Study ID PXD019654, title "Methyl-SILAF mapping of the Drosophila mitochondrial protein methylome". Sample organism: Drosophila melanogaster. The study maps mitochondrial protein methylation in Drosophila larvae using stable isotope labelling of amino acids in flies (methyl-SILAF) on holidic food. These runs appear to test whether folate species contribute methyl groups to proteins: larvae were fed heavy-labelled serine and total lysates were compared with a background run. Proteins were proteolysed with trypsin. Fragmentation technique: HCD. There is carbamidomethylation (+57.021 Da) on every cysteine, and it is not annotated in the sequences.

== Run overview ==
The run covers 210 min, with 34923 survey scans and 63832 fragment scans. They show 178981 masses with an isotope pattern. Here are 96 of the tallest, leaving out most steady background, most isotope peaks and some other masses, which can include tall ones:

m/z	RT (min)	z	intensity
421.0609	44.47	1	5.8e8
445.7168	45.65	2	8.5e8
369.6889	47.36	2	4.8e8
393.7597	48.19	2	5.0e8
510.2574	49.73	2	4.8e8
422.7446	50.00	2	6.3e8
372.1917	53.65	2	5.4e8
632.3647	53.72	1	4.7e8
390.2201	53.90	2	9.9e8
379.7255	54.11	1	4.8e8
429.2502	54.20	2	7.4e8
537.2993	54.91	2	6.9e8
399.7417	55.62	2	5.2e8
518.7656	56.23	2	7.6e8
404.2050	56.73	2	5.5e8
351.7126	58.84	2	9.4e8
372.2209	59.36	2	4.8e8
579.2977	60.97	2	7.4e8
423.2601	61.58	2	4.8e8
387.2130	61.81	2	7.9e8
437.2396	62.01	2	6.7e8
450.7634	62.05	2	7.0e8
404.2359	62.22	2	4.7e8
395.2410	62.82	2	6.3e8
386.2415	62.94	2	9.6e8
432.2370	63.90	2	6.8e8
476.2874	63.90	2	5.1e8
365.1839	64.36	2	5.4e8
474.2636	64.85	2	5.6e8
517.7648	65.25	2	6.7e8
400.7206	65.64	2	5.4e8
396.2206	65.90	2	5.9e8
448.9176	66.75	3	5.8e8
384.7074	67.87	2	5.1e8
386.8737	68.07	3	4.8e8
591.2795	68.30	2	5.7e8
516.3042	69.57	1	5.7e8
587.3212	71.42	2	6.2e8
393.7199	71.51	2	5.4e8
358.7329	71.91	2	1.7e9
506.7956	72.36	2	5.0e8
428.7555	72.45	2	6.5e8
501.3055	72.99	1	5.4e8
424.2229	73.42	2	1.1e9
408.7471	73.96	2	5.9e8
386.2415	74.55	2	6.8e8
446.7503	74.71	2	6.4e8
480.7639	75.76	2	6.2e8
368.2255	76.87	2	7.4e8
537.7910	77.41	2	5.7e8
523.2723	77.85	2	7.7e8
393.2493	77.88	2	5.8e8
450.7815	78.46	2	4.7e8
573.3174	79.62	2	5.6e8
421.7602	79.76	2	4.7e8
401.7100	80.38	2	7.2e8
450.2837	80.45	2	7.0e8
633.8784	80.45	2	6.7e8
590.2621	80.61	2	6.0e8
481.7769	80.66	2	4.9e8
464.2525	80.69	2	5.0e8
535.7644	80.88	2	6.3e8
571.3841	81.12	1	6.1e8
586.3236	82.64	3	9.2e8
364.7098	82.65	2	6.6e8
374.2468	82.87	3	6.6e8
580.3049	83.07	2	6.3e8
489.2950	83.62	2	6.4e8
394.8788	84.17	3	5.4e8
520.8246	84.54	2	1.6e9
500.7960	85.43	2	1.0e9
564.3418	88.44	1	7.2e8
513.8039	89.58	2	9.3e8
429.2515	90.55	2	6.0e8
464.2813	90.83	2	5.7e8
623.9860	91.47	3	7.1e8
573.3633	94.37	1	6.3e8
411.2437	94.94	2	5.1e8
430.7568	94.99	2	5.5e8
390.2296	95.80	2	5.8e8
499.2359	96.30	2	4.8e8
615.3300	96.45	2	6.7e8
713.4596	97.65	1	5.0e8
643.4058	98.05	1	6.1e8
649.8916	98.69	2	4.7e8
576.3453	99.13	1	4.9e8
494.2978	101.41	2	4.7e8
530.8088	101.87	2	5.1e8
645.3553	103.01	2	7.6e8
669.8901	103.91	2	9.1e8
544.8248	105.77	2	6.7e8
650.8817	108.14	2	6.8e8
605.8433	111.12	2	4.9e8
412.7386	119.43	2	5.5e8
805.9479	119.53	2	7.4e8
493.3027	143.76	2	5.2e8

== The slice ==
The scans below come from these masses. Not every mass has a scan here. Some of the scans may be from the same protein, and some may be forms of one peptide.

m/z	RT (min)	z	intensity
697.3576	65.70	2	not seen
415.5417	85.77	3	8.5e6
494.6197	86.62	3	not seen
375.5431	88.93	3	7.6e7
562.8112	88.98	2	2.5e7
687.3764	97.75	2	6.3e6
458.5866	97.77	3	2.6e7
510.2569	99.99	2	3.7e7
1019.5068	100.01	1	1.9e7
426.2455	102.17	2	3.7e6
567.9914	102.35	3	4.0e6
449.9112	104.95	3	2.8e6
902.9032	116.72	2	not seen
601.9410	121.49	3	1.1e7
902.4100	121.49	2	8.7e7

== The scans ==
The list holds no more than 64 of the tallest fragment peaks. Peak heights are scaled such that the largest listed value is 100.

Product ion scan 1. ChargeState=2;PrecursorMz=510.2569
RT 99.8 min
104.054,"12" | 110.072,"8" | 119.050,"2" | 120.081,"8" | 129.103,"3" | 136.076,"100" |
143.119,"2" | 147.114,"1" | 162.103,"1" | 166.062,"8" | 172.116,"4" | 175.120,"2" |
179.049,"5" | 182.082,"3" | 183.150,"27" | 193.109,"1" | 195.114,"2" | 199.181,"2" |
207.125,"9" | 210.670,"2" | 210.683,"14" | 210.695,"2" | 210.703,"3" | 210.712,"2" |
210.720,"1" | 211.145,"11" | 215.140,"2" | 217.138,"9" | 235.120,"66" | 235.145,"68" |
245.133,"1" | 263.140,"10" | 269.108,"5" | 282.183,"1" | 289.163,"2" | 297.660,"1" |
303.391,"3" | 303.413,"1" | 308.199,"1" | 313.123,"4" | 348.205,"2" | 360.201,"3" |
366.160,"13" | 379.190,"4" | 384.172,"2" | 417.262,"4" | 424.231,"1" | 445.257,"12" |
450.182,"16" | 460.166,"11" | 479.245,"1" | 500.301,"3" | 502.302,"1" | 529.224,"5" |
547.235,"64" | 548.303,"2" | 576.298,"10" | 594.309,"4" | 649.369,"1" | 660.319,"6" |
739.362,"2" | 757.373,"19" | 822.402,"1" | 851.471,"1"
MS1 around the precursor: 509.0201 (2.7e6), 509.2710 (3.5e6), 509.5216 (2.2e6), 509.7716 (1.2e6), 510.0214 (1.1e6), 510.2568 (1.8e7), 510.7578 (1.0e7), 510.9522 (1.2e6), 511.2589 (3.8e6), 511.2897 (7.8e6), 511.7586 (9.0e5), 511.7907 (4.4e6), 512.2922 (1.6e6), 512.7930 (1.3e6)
Fragment matches: y1 at 182.08 | y2 at 313.12 | y3 at 450.18 | y4 at 547.24 | y5 at 660.32 | y6 at 757.37 | y6++ at 379.19 | b2 at 263.14 | y4-H2O at 529.22 | a2 at 235.15 | internal PL-CO at 183.15 | internal PH-CO at 207.13 | internal PL at 211.15 | internal PH at 235.12 | internal HM at 269.11 | internal PLP at 308.20 | internal LPH at 348.21 | internal PHM at 366.16 | internal PLPH at 445.26 | internal LPHM at 479.25 | internal PLPHM at 576.30 | imm. M at 104.05 | imm. H at 110.07 | imm. Y at 136.08
Shortlist:
- VYPLPHMY (0.99)

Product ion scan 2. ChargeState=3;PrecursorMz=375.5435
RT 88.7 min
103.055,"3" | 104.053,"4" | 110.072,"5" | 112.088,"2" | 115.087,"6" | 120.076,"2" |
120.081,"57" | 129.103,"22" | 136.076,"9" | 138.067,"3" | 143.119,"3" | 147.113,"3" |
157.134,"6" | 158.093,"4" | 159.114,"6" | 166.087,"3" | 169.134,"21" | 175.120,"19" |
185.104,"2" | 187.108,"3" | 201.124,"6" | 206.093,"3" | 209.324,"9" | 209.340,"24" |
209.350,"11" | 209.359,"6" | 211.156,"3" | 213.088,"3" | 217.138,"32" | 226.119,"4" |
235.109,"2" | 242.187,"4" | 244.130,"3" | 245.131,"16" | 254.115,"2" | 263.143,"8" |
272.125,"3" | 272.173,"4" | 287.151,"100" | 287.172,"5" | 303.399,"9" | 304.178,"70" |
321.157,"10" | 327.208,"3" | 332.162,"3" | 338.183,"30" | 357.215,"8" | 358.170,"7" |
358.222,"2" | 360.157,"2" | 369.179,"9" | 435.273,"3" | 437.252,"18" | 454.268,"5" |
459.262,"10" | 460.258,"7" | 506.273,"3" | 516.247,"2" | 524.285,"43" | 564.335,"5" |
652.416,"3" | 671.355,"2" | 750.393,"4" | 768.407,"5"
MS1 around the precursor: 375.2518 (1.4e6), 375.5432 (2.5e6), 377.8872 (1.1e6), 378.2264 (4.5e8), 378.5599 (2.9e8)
Fragment matches: y1 at 175.12 | y2 at 338.18 | y3 at 437.25 | y4 at 524.29 | y5 at 671.36 | y6 at 768.41 | y8++ at 506.27 | b2 at 242.19 | b3 at 357.22 | b4 at 454.27 | y1-NH3 at 158.09 | y2-NH3 at 321.16 | y6-H2O at 750.39 | internal PFS at 332.16 | internal DPF at 360.16 | imm. R-NH3 at 112.09 | imm. F at 120.08 | imm. Y at 136.08
Shortlist:
- LKDPFSVYR (0.99)

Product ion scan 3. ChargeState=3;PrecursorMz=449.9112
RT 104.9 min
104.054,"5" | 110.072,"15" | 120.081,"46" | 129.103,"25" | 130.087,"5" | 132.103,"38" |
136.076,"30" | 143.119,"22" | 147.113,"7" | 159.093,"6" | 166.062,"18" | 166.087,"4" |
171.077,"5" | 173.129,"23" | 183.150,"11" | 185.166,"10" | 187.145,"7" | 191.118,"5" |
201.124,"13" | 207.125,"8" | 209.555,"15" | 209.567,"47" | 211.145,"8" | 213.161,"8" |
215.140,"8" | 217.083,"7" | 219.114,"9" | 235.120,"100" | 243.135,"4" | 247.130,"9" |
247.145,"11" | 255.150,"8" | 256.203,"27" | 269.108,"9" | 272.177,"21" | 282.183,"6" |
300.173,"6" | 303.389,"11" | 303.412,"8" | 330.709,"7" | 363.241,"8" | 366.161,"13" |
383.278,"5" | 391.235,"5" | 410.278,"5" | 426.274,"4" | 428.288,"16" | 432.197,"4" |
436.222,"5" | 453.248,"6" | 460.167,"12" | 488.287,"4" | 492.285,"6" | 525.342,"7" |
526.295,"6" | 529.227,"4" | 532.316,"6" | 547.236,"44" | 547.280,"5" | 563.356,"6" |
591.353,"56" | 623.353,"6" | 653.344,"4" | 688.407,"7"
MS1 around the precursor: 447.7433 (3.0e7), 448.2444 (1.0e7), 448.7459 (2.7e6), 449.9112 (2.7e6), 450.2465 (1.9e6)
Fragment matches: y4 at 547.24 | b2 at 201.12 | b4 at 428.29 | b5 at 591.35 | b6 at 688.41 | y4-H2O at 529.23 | b4-H2O at 410.28 | a2 at 173.13 | a5 at 563.36 | internal PHM at 366.16 | internal KVY at 391.24 | internal KVYP at 488.29 | imm. M at 104.05 | imm. H at 110.07 | imm. Y at 136.08
Shortlist:
- SLKVYPLPHMY (0.99)

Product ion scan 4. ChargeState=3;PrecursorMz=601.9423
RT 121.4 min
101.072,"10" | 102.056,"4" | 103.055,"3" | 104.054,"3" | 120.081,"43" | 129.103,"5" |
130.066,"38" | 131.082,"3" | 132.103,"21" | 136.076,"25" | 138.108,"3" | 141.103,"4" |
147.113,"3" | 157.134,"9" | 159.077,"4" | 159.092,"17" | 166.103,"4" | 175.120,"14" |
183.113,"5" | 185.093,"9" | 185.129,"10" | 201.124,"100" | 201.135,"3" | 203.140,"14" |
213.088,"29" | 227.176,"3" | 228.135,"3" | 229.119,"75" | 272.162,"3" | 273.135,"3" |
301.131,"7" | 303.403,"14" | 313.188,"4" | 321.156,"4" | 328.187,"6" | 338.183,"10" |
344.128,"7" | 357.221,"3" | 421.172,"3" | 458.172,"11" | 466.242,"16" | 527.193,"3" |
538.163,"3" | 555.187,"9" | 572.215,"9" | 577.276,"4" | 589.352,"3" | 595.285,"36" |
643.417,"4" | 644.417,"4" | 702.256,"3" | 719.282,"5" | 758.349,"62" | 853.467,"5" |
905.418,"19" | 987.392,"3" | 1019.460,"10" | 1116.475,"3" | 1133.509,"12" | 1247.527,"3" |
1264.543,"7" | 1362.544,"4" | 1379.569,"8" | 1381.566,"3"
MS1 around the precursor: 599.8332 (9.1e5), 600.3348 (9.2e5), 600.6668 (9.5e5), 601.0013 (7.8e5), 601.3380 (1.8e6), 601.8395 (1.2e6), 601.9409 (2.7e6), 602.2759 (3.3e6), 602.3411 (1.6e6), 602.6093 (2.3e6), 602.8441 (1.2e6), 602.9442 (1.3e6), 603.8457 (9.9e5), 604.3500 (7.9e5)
Fragment matches: y1 at 175.12 | y2 at 338.18 | y3 at 466.24 | y4 at 595.29 | y5 at 758.35 | y6 at 905.42 | y7 at 1019.46 | y8 at 1133.51 | y9 at 1264.54 | y10 at 1379.57 | b2 at 229.12 | b3 at 328.19 | y2-NH3 at 321.16 | y4-H2O at 577.28 | y8-NH3 at 1116.48 | y9-NH3 at 1247.53 | y10-NH3 at 1362.54 | a2 at 201.12 | internal PD-CO at 185.09 | internal PD at 213.09 | internal PDM at 344.13 | internal YEQ at 421.17 | internal PDMN at 458.17 | internal PDMNN at 572.22 | internal PDMNNF at 719.28 | imm. Q at 101.07 | imm. E at 102.06 | imm. M at 104.05 | imm. F at 120.08 | imm. Y at 136.08
Shortlist:
- DLVPDMNNFYEQYR (0.99)

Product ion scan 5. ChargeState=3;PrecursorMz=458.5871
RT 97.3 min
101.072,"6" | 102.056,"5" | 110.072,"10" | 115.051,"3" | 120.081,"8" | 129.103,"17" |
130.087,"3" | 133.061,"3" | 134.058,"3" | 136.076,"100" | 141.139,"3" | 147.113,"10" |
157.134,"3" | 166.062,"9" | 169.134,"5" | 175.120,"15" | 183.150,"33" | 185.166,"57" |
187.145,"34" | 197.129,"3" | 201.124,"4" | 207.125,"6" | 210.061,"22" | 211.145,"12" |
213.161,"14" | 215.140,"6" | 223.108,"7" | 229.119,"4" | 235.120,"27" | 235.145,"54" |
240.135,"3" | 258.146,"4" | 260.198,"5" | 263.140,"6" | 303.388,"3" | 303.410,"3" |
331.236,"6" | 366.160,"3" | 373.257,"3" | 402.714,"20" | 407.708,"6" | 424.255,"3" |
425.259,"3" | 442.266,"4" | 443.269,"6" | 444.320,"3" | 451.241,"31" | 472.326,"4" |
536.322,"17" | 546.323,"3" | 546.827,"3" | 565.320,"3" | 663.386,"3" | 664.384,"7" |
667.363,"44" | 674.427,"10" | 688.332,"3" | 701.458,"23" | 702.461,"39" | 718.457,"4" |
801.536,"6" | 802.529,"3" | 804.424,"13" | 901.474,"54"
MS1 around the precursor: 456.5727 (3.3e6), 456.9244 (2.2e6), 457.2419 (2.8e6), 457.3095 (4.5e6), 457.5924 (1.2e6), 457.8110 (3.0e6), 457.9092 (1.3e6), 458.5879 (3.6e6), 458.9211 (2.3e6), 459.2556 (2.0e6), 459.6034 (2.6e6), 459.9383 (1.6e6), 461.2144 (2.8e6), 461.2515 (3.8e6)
Against scan 1, this peptide measures about 354.24 Da heavier. Shared peaks include scan 1's b2. Shifted by that mass: that scan's y1 to 536.32 (y4 here), y2 to 667.36 (y5 here), y3 to 804.42 (y6 here), y4 to 901.47 (y7 here).
Fragment matches: y1 at 175.12 | y3 at 373.26 | y4 at 536.32 | y5 at 667.36 | y6 at 804.42 | y6++ at 402.71 | y7 at 901.47 | y7++ at 451.24 | b2 at 263.14 | a2 at 235.15 | internal PL-CO at 183.15 | internal PH-CO at 207.13 | internal PL at 211.15 | internal PH at 235.12 | internal PHM at 366.16 | imm. H at 110.07 | imm. Y at 136.08
Shortlist:
- VYPLPHMYVVR (0.99)

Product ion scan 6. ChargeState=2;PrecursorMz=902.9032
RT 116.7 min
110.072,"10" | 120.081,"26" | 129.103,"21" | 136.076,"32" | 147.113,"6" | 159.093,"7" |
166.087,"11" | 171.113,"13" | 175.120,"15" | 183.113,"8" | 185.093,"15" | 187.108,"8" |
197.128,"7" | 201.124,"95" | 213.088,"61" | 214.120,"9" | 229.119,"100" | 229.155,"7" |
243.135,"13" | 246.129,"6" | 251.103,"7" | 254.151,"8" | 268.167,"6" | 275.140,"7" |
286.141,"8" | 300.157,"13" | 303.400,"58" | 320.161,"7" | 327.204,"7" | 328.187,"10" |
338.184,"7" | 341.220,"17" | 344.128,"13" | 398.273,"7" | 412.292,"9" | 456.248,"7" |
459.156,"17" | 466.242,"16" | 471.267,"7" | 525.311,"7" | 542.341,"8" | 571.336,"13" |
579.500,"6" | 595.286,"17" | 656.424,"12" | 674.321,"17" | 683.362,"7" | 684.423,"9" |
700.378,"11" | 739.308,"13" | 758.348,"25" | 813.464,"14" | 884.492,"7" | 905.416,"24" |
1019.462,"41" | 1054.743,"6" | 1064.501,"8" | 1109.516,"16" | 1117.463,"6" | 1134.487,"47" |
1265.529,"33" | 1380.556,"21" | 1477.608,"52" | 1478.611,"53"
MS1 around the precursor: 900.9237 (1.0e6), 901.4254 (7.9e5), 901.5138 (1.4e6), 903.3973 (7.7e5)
Against scan 4, this peptide measures about 0.99 Da heavier. The peaks in common include that scan's b3, y1, y2, y3, y4, y5, y6 and y7. Shifted by that mass: scan 4's y8 to 1134.49, y9 to 1265.53, y10 to 1380.56.
Fragment matches: y1 at 175.12 | y2 at 338.18 | y3 at 466.24 | y4 at 595.29 | y5 at 758.35 | y6 at 905.42 | y7 at 1019.46 | y8 at 1134.49 | y9 at 1265.53 | y10 at 1380.56 | y11 at 1477.61 | y11++ at 739.31 | b2 at 229.12 | b3 at 328.19 | y8-NH3 at 1117.46 | a2 at 201.12 | internal PD-CO at 185.09 | internal VP at 197.13 | internal PD at 213.09 | internal PDM at 344.13 | internal PDMN(deam) at 459.16 | imm. F at 120.08 | imm. Y at 136.08 | y11 isotope at 1478.61
Shortlist:
- DLVPDMN(deam)NFYEQYR (0.98)

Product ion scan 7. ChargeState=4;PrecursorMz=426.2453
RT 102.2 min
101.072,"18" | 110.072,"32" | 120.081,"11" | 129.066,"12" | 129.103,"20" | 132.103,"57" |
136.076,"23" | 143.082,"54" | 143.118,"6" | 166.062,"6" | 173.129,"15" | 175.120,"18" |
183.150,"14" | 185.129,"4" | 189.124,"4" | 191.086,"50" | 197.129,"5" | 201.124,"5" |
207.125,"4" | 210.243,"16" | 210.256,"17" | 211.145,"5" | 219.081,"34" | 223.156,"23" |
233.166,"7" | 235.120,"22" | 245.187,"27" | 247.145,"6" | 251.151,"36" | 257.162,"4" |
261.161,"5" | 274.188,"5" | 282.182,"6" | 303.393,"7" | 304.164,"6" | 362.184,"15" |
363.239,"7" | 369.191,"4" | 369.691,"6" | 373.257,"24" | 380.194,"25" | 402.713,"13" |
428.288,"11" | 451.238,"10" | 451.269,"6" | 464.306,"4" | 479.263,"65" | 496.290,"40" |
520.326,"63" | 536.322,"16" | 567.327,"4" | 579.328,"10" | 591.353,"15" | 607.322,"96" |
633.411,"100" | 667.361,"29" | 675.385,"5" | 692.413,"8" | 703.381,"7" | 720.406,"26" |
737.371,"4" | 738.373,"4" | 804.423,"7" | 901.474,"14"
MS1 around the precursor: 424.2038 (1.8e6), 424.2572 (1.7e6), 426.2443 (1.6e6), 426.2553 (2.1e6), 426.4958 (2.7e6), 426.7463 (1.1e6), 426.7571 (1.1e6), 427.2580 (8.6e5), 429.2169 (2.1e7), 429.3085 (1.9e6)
Relative to scan 5, the neutral mass is about 328.21 Da heavier. Recurring here: scan 5's y1, y3, y4, y5, y6, y6++, y7 and y7++. Moved by the same mass: scan 5's b2 to 591.35 (b5 here).
Fragment matches: y1 at 175.12 | y2 at 274.19 | y3 at 373.26 | y4 at 536.32 | y5 at 667.36 | y6 at 804.42 | y6++ at 402.71 | y7 at 901.47 | y7++ at 451.24 | b2 at 201.12 | b4 at 428.29 | b5 at 591.35 | y2-NH3 at 257.16 | a2 at 173.13 | imm. H at 110.07 | imm. Y at 136.08
Shortlist:
- SLKVYPLPHMYVVR (0.99)

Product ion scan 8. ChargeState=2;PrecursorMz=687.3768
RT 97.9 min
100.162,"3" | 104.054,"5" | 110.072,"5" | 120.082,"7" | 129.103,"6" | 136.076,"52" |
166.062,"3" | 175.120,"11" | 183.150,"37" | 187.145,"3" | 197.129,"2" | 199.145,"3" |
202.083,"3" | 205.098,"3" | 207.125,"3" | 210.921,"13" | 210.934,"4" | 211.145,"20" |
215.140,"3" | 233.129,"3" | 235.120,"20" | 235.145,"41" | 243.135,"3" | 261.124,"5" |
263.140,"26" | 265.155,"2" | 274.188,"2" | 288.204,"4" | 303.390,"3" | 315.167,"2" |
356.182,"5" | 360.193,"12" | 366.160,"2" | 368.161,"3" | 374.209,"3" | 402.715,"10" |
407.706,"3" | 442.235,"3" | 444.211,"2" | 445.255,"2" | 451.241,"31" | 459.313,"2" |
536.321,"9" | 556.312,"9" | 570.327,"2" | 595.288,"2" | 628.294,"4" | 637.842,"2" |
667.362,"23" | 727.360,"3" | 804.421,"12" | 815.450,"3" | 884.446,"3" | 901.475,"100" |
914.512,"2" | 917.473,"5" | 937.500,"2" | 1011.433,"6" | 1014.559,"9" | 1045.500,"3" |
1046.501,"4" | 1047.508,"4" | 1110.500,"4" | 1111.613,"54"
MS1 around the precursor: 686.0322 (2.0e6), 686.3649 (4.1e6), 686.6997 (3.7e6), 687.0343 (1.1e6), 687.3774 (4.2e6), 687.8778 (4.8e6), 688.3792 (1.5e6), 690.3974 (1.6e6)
Same neutral mass as scan 5, at another charge. Shared peaks include scan 5's b2, y1, y4, y5, y6, y6++, y7 and y7++.
Fragment matches: y1 at 175.12 | y2 at 274.19 | y4 at 536.32 | y5 at 667.36 | y6 at 804.42 | y6++ at 402.72 | y7 at 901.48 | y7++ at 451.24 | y8 at 1014.56 | y9 at 1111.61 | y9++ at 556.31 | y10++ at 637.84 | b2 at 263.14 | b3 at 360.19 | b5 at 570.33 | y7-NH3 at 884.45 | a2 at 235.15 | internal PL-CO at 183.15 | internal VV at 199.15 | internal PH-CO at 207.13 | internal PL at 211.15 | internal YP-CO at 233.13 | internal PH at 235.12 | internal YP at 261.12 | internal PHM at 366.16 | internal YPL at 374.21 | internal PLPH at 445.26 | internal PHMYV at 628.29 | internal PHMYVV at 727.36 | imm. M at 104.05 | imm. H at 110.07 | imm. Y at 136.08
Shortlist:
- VYPLPHMYVVR (0.99)

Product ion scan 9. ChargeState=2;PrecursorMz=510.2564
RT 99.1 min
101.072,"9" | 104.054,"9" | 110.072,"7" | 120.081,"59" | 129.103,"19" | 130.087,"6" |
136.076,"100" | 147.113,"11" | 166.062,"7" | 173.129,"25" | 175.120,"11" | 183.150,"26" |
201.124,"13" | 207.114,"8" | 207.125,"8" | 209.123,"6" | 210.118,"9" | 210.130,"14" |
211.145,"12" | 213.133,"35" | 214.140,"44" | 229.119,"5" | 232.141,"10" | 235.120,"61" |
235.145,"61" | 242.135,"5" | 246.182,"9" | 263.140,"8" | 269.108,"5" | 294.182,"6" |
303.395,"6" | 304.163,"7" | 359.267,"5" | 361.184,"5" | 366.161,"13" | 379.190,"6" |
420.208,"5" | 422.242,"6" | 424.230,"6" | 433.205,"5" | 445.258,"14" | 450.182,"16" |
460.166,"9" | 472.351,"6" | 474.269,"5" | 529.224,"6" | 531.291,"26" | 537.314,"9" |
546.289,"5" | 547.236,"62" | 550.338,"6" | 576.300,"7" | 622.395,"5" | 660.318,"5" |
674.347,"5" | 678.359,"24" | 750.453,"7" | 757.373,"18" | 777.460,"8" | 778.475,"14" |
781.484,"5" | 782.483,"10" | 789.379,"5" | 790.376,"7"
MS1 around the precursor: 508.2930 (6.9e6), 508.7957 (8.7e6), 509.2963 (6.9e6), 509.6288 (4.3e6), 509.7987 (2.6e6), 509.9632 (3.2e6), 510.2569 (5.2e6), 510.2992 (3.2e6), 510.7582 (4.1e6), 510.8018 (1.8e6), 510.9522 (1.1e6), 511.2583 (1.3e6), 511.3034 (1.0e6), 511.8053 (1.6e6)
Same precursor as scan 1. Shared peaks include that scan's b2, y3, y4, y5, y6 and y6++.
Fragment matches: y3 at 450.18 | y4 at 547.24 | y5 at 660.32 | y6 at 757.37 | y6++ at 379.19 | b2 at 263.14 | y4-H2O at 529.22 | a2 at 235.15 | internal PHM at 366.16 | internal PLPH at 445.26 | internal PLPHM at 576.30 | imm. M at 104.05 | imm. H at 110.07 | imm. Y at 136.08
Shortlist:
- VYPLPHMY (0.95)

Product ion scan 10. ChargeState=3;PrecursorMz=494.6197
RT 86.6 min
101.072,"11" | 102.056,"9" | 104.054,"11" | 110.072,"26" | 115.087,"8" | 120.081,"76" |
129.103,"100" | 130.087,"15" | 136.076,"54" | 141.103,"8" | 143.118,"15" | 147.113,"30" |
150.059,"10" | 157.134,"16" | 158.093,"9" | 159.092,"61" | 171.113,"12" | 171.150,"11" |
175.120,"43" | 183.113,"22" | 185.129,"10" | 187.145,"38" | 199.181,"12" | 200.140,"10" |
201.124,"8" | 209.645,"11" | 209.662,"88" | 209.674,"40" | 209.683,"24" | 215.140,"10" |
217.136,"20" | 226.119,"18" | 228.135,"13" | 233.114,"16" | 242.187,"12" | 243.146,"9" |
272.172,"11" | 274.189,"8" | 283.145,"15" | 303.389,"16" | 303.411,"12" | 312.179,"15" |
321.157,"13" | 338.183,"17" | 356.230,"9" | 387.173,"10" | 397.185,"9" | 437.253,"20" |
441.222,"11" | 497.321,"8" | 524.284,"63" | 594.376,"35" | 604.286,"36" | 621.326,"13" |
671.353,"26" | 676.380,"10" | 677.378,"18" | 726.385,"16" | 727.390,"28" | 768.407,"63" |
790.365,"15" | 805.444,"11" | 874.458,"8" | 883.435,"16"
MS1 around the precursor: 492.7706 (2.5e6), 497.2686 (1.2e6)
Fragment matches: y1 at 175.12 | y2 at 338.18 | y3 at 437.25 | y4 at 524.28 | y5 at 671.35 | y6 at 768.41 | y7 at 883.44 | b2 at 228.14 | b3 at 356.23 | y1-NH3 at 158.09 | y2-NH3 at 321.16 | a2 at 200.14 | imm. F at 120.08 | imm. Y at 136.08
Shortlist:
- LNKLKDPFSVYR picked at isotope +2 (0.99)

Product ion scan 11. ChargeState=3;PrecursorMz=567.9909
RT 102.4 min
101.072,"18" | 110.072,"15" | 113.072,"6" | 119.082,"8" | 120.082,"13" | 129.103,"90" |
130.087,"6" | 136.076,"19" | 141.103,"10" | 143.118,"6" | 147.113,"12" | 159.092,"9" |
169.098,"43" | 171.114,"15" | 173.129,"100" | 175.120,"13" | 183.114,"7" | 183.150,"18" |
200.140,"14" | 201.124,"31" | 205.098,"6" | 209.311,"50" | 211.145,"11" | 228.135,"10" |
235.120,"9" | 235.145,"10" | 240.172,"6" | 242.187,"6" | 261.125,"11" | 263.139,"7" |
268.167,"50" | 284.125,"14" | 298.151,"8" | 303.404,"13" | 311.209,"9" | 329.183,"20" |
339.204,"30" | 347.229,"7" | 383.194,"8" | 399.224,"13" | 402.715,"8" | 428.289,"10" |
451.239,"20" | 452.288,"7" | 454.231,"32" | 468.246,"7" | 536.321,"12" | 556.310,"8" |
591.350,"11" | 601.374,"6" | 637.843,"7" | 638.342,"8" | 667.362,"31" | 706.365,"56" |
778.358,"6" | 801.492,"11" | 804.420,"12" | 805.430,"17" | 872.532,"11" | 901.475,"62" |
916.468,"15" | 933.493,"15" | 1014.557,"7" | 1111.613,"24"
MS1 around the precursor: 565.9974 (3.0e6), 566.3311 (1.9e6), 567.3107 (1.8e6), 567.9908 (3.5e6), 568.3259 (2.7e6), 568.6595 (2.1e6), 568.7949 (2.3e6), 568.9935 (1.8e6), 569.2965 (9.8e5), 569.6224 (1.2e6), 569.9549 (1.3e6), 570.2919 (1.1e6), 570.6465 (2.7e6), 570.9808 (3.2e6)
The same neutral mass as scan 7, at another charge and at about the same time. Shared peaks include scan 7's b5, y1, y4, y5, y6, y6++, y7 and y7++.
Fragment matches: y1 at 175.12 | y4 at 536.32 | y5 at 667.36 | y6 at 804.42 | y6++ at 402.72 | y7 at 901.48 | y7++ at 451.24 | y8 at 1014.56 | y9 at 1111.61 | y9++ at 556.31 | y10++ at 637.84 | b2 at 201.12 | b4 at 428.29 | b5 at 591.35 | b7 at 801.49 | b2-H2O at 183.11 | b3-H2O at 311.21 | a2 at 173.13 | internal PL-CO at 183.15 | internal PL at 211.15 | internal PH at 235.12 | internal VY-CO at 235.15 | internal LK at 242.19 | internal YP at 261.13 | internal VY at 263.14 | imm. H at 110.07 | imm. Y at 136.08 | y10++ isotope at 638.34
Shortlist:
- SLKVYPLPHMYVVR (0.99)

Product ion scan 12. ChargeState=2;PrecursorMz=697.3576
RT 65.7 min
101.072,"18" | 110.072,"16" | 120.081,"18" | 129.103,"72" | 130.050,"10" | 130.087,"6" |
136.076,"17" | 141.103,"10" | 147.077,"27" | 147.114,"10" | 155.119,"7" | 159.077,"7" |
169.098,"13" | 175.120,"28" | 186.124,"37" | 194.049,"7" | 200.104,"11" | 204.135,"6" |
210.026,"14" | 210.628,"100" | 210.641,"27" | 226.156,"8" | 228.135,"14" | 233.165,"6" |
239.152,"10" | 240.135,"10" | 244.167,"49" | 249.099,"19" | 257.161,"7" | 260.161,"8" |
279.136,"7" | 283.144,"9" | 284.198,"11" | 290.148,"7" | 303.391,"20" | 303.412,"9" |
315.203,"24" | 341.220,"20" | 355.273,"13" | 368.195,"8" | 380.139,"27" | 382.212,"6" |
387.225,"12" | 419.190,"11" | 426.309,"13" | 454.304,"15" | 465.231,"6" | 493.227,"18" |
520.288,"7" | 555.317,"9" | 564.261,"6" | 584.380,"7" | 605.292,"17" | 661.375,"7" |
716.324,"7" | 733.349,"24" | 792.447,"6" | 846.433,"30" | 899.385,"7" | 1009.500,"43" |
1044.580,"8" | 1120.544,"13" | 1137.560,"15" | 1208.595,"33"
Fragment matches: y1 at 175.12 | y2 at 290.15 | y3 at 419.19 | y5 at 605.29 | y6 at 733.35 | y7 at 846.43 | y8 at 1009.50 | y9 at 1137.56 | y10 at 1208.60 | b2 at 186.12 | b3 at 257.16 | b6 at 661.38 | y6-NH3 at 716.32 | b2-NH3 at 169.10 | b3-H2O at 239.15 | b3-NH3 at 240.14 | b4-NH3 at 368.20 | imm. Q at 101.07 | imm. Y at 136.08
Shortlist:
- GKAQYLQSVEDR (0.99)

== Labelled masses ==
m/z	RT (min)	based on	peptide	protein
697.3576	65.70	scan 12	GKAQYLQSVEDR	SdhB
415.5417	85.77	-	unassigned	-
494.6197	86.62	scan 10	LNKLKDPFSVYR picked at isotope +2	SdhB
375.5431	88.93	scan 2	LKDPFSVYR	SdhB
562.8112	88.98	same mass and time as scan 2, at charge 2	LKDPFSVYR	SdhB
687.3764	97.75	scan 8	VYPLPHMYVVR	SdhB
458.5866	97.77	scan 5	VYPLPHMYVVR	SdhB
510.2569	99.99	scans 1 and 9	VYPLPHMY	SdhB
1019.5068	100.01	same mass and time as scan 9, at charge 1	VYPLPHMY	SdhB
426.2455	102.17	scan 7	SLKVYPLPHMYVVR	SdhB
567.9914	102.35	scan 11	SLKVYPLPHMYVVR	SdhB
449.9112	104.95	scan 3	SLKVYPLPHMY	SdhB
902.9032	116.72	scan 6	DLVPDMN(deam)NFYEQYR	SdhB
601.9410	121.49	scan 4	DLVPDMNNFYEQYR	SdhB
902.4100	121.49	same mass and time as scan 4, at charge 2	DLVPDMNNFYEQYR	SdhB

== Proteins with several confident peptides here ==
- Scans 1, 2, 3, 4, 5, 6, 7, 8, 9, 10, 11 and 12: 8 peptides of Succinate dehydrogenase [ubiquinone] iron-sulfur subunit, mitochondrial (SdhB, P21914). These scans cover residues 131-158, 175-186 and 240-251 of its 297 residues.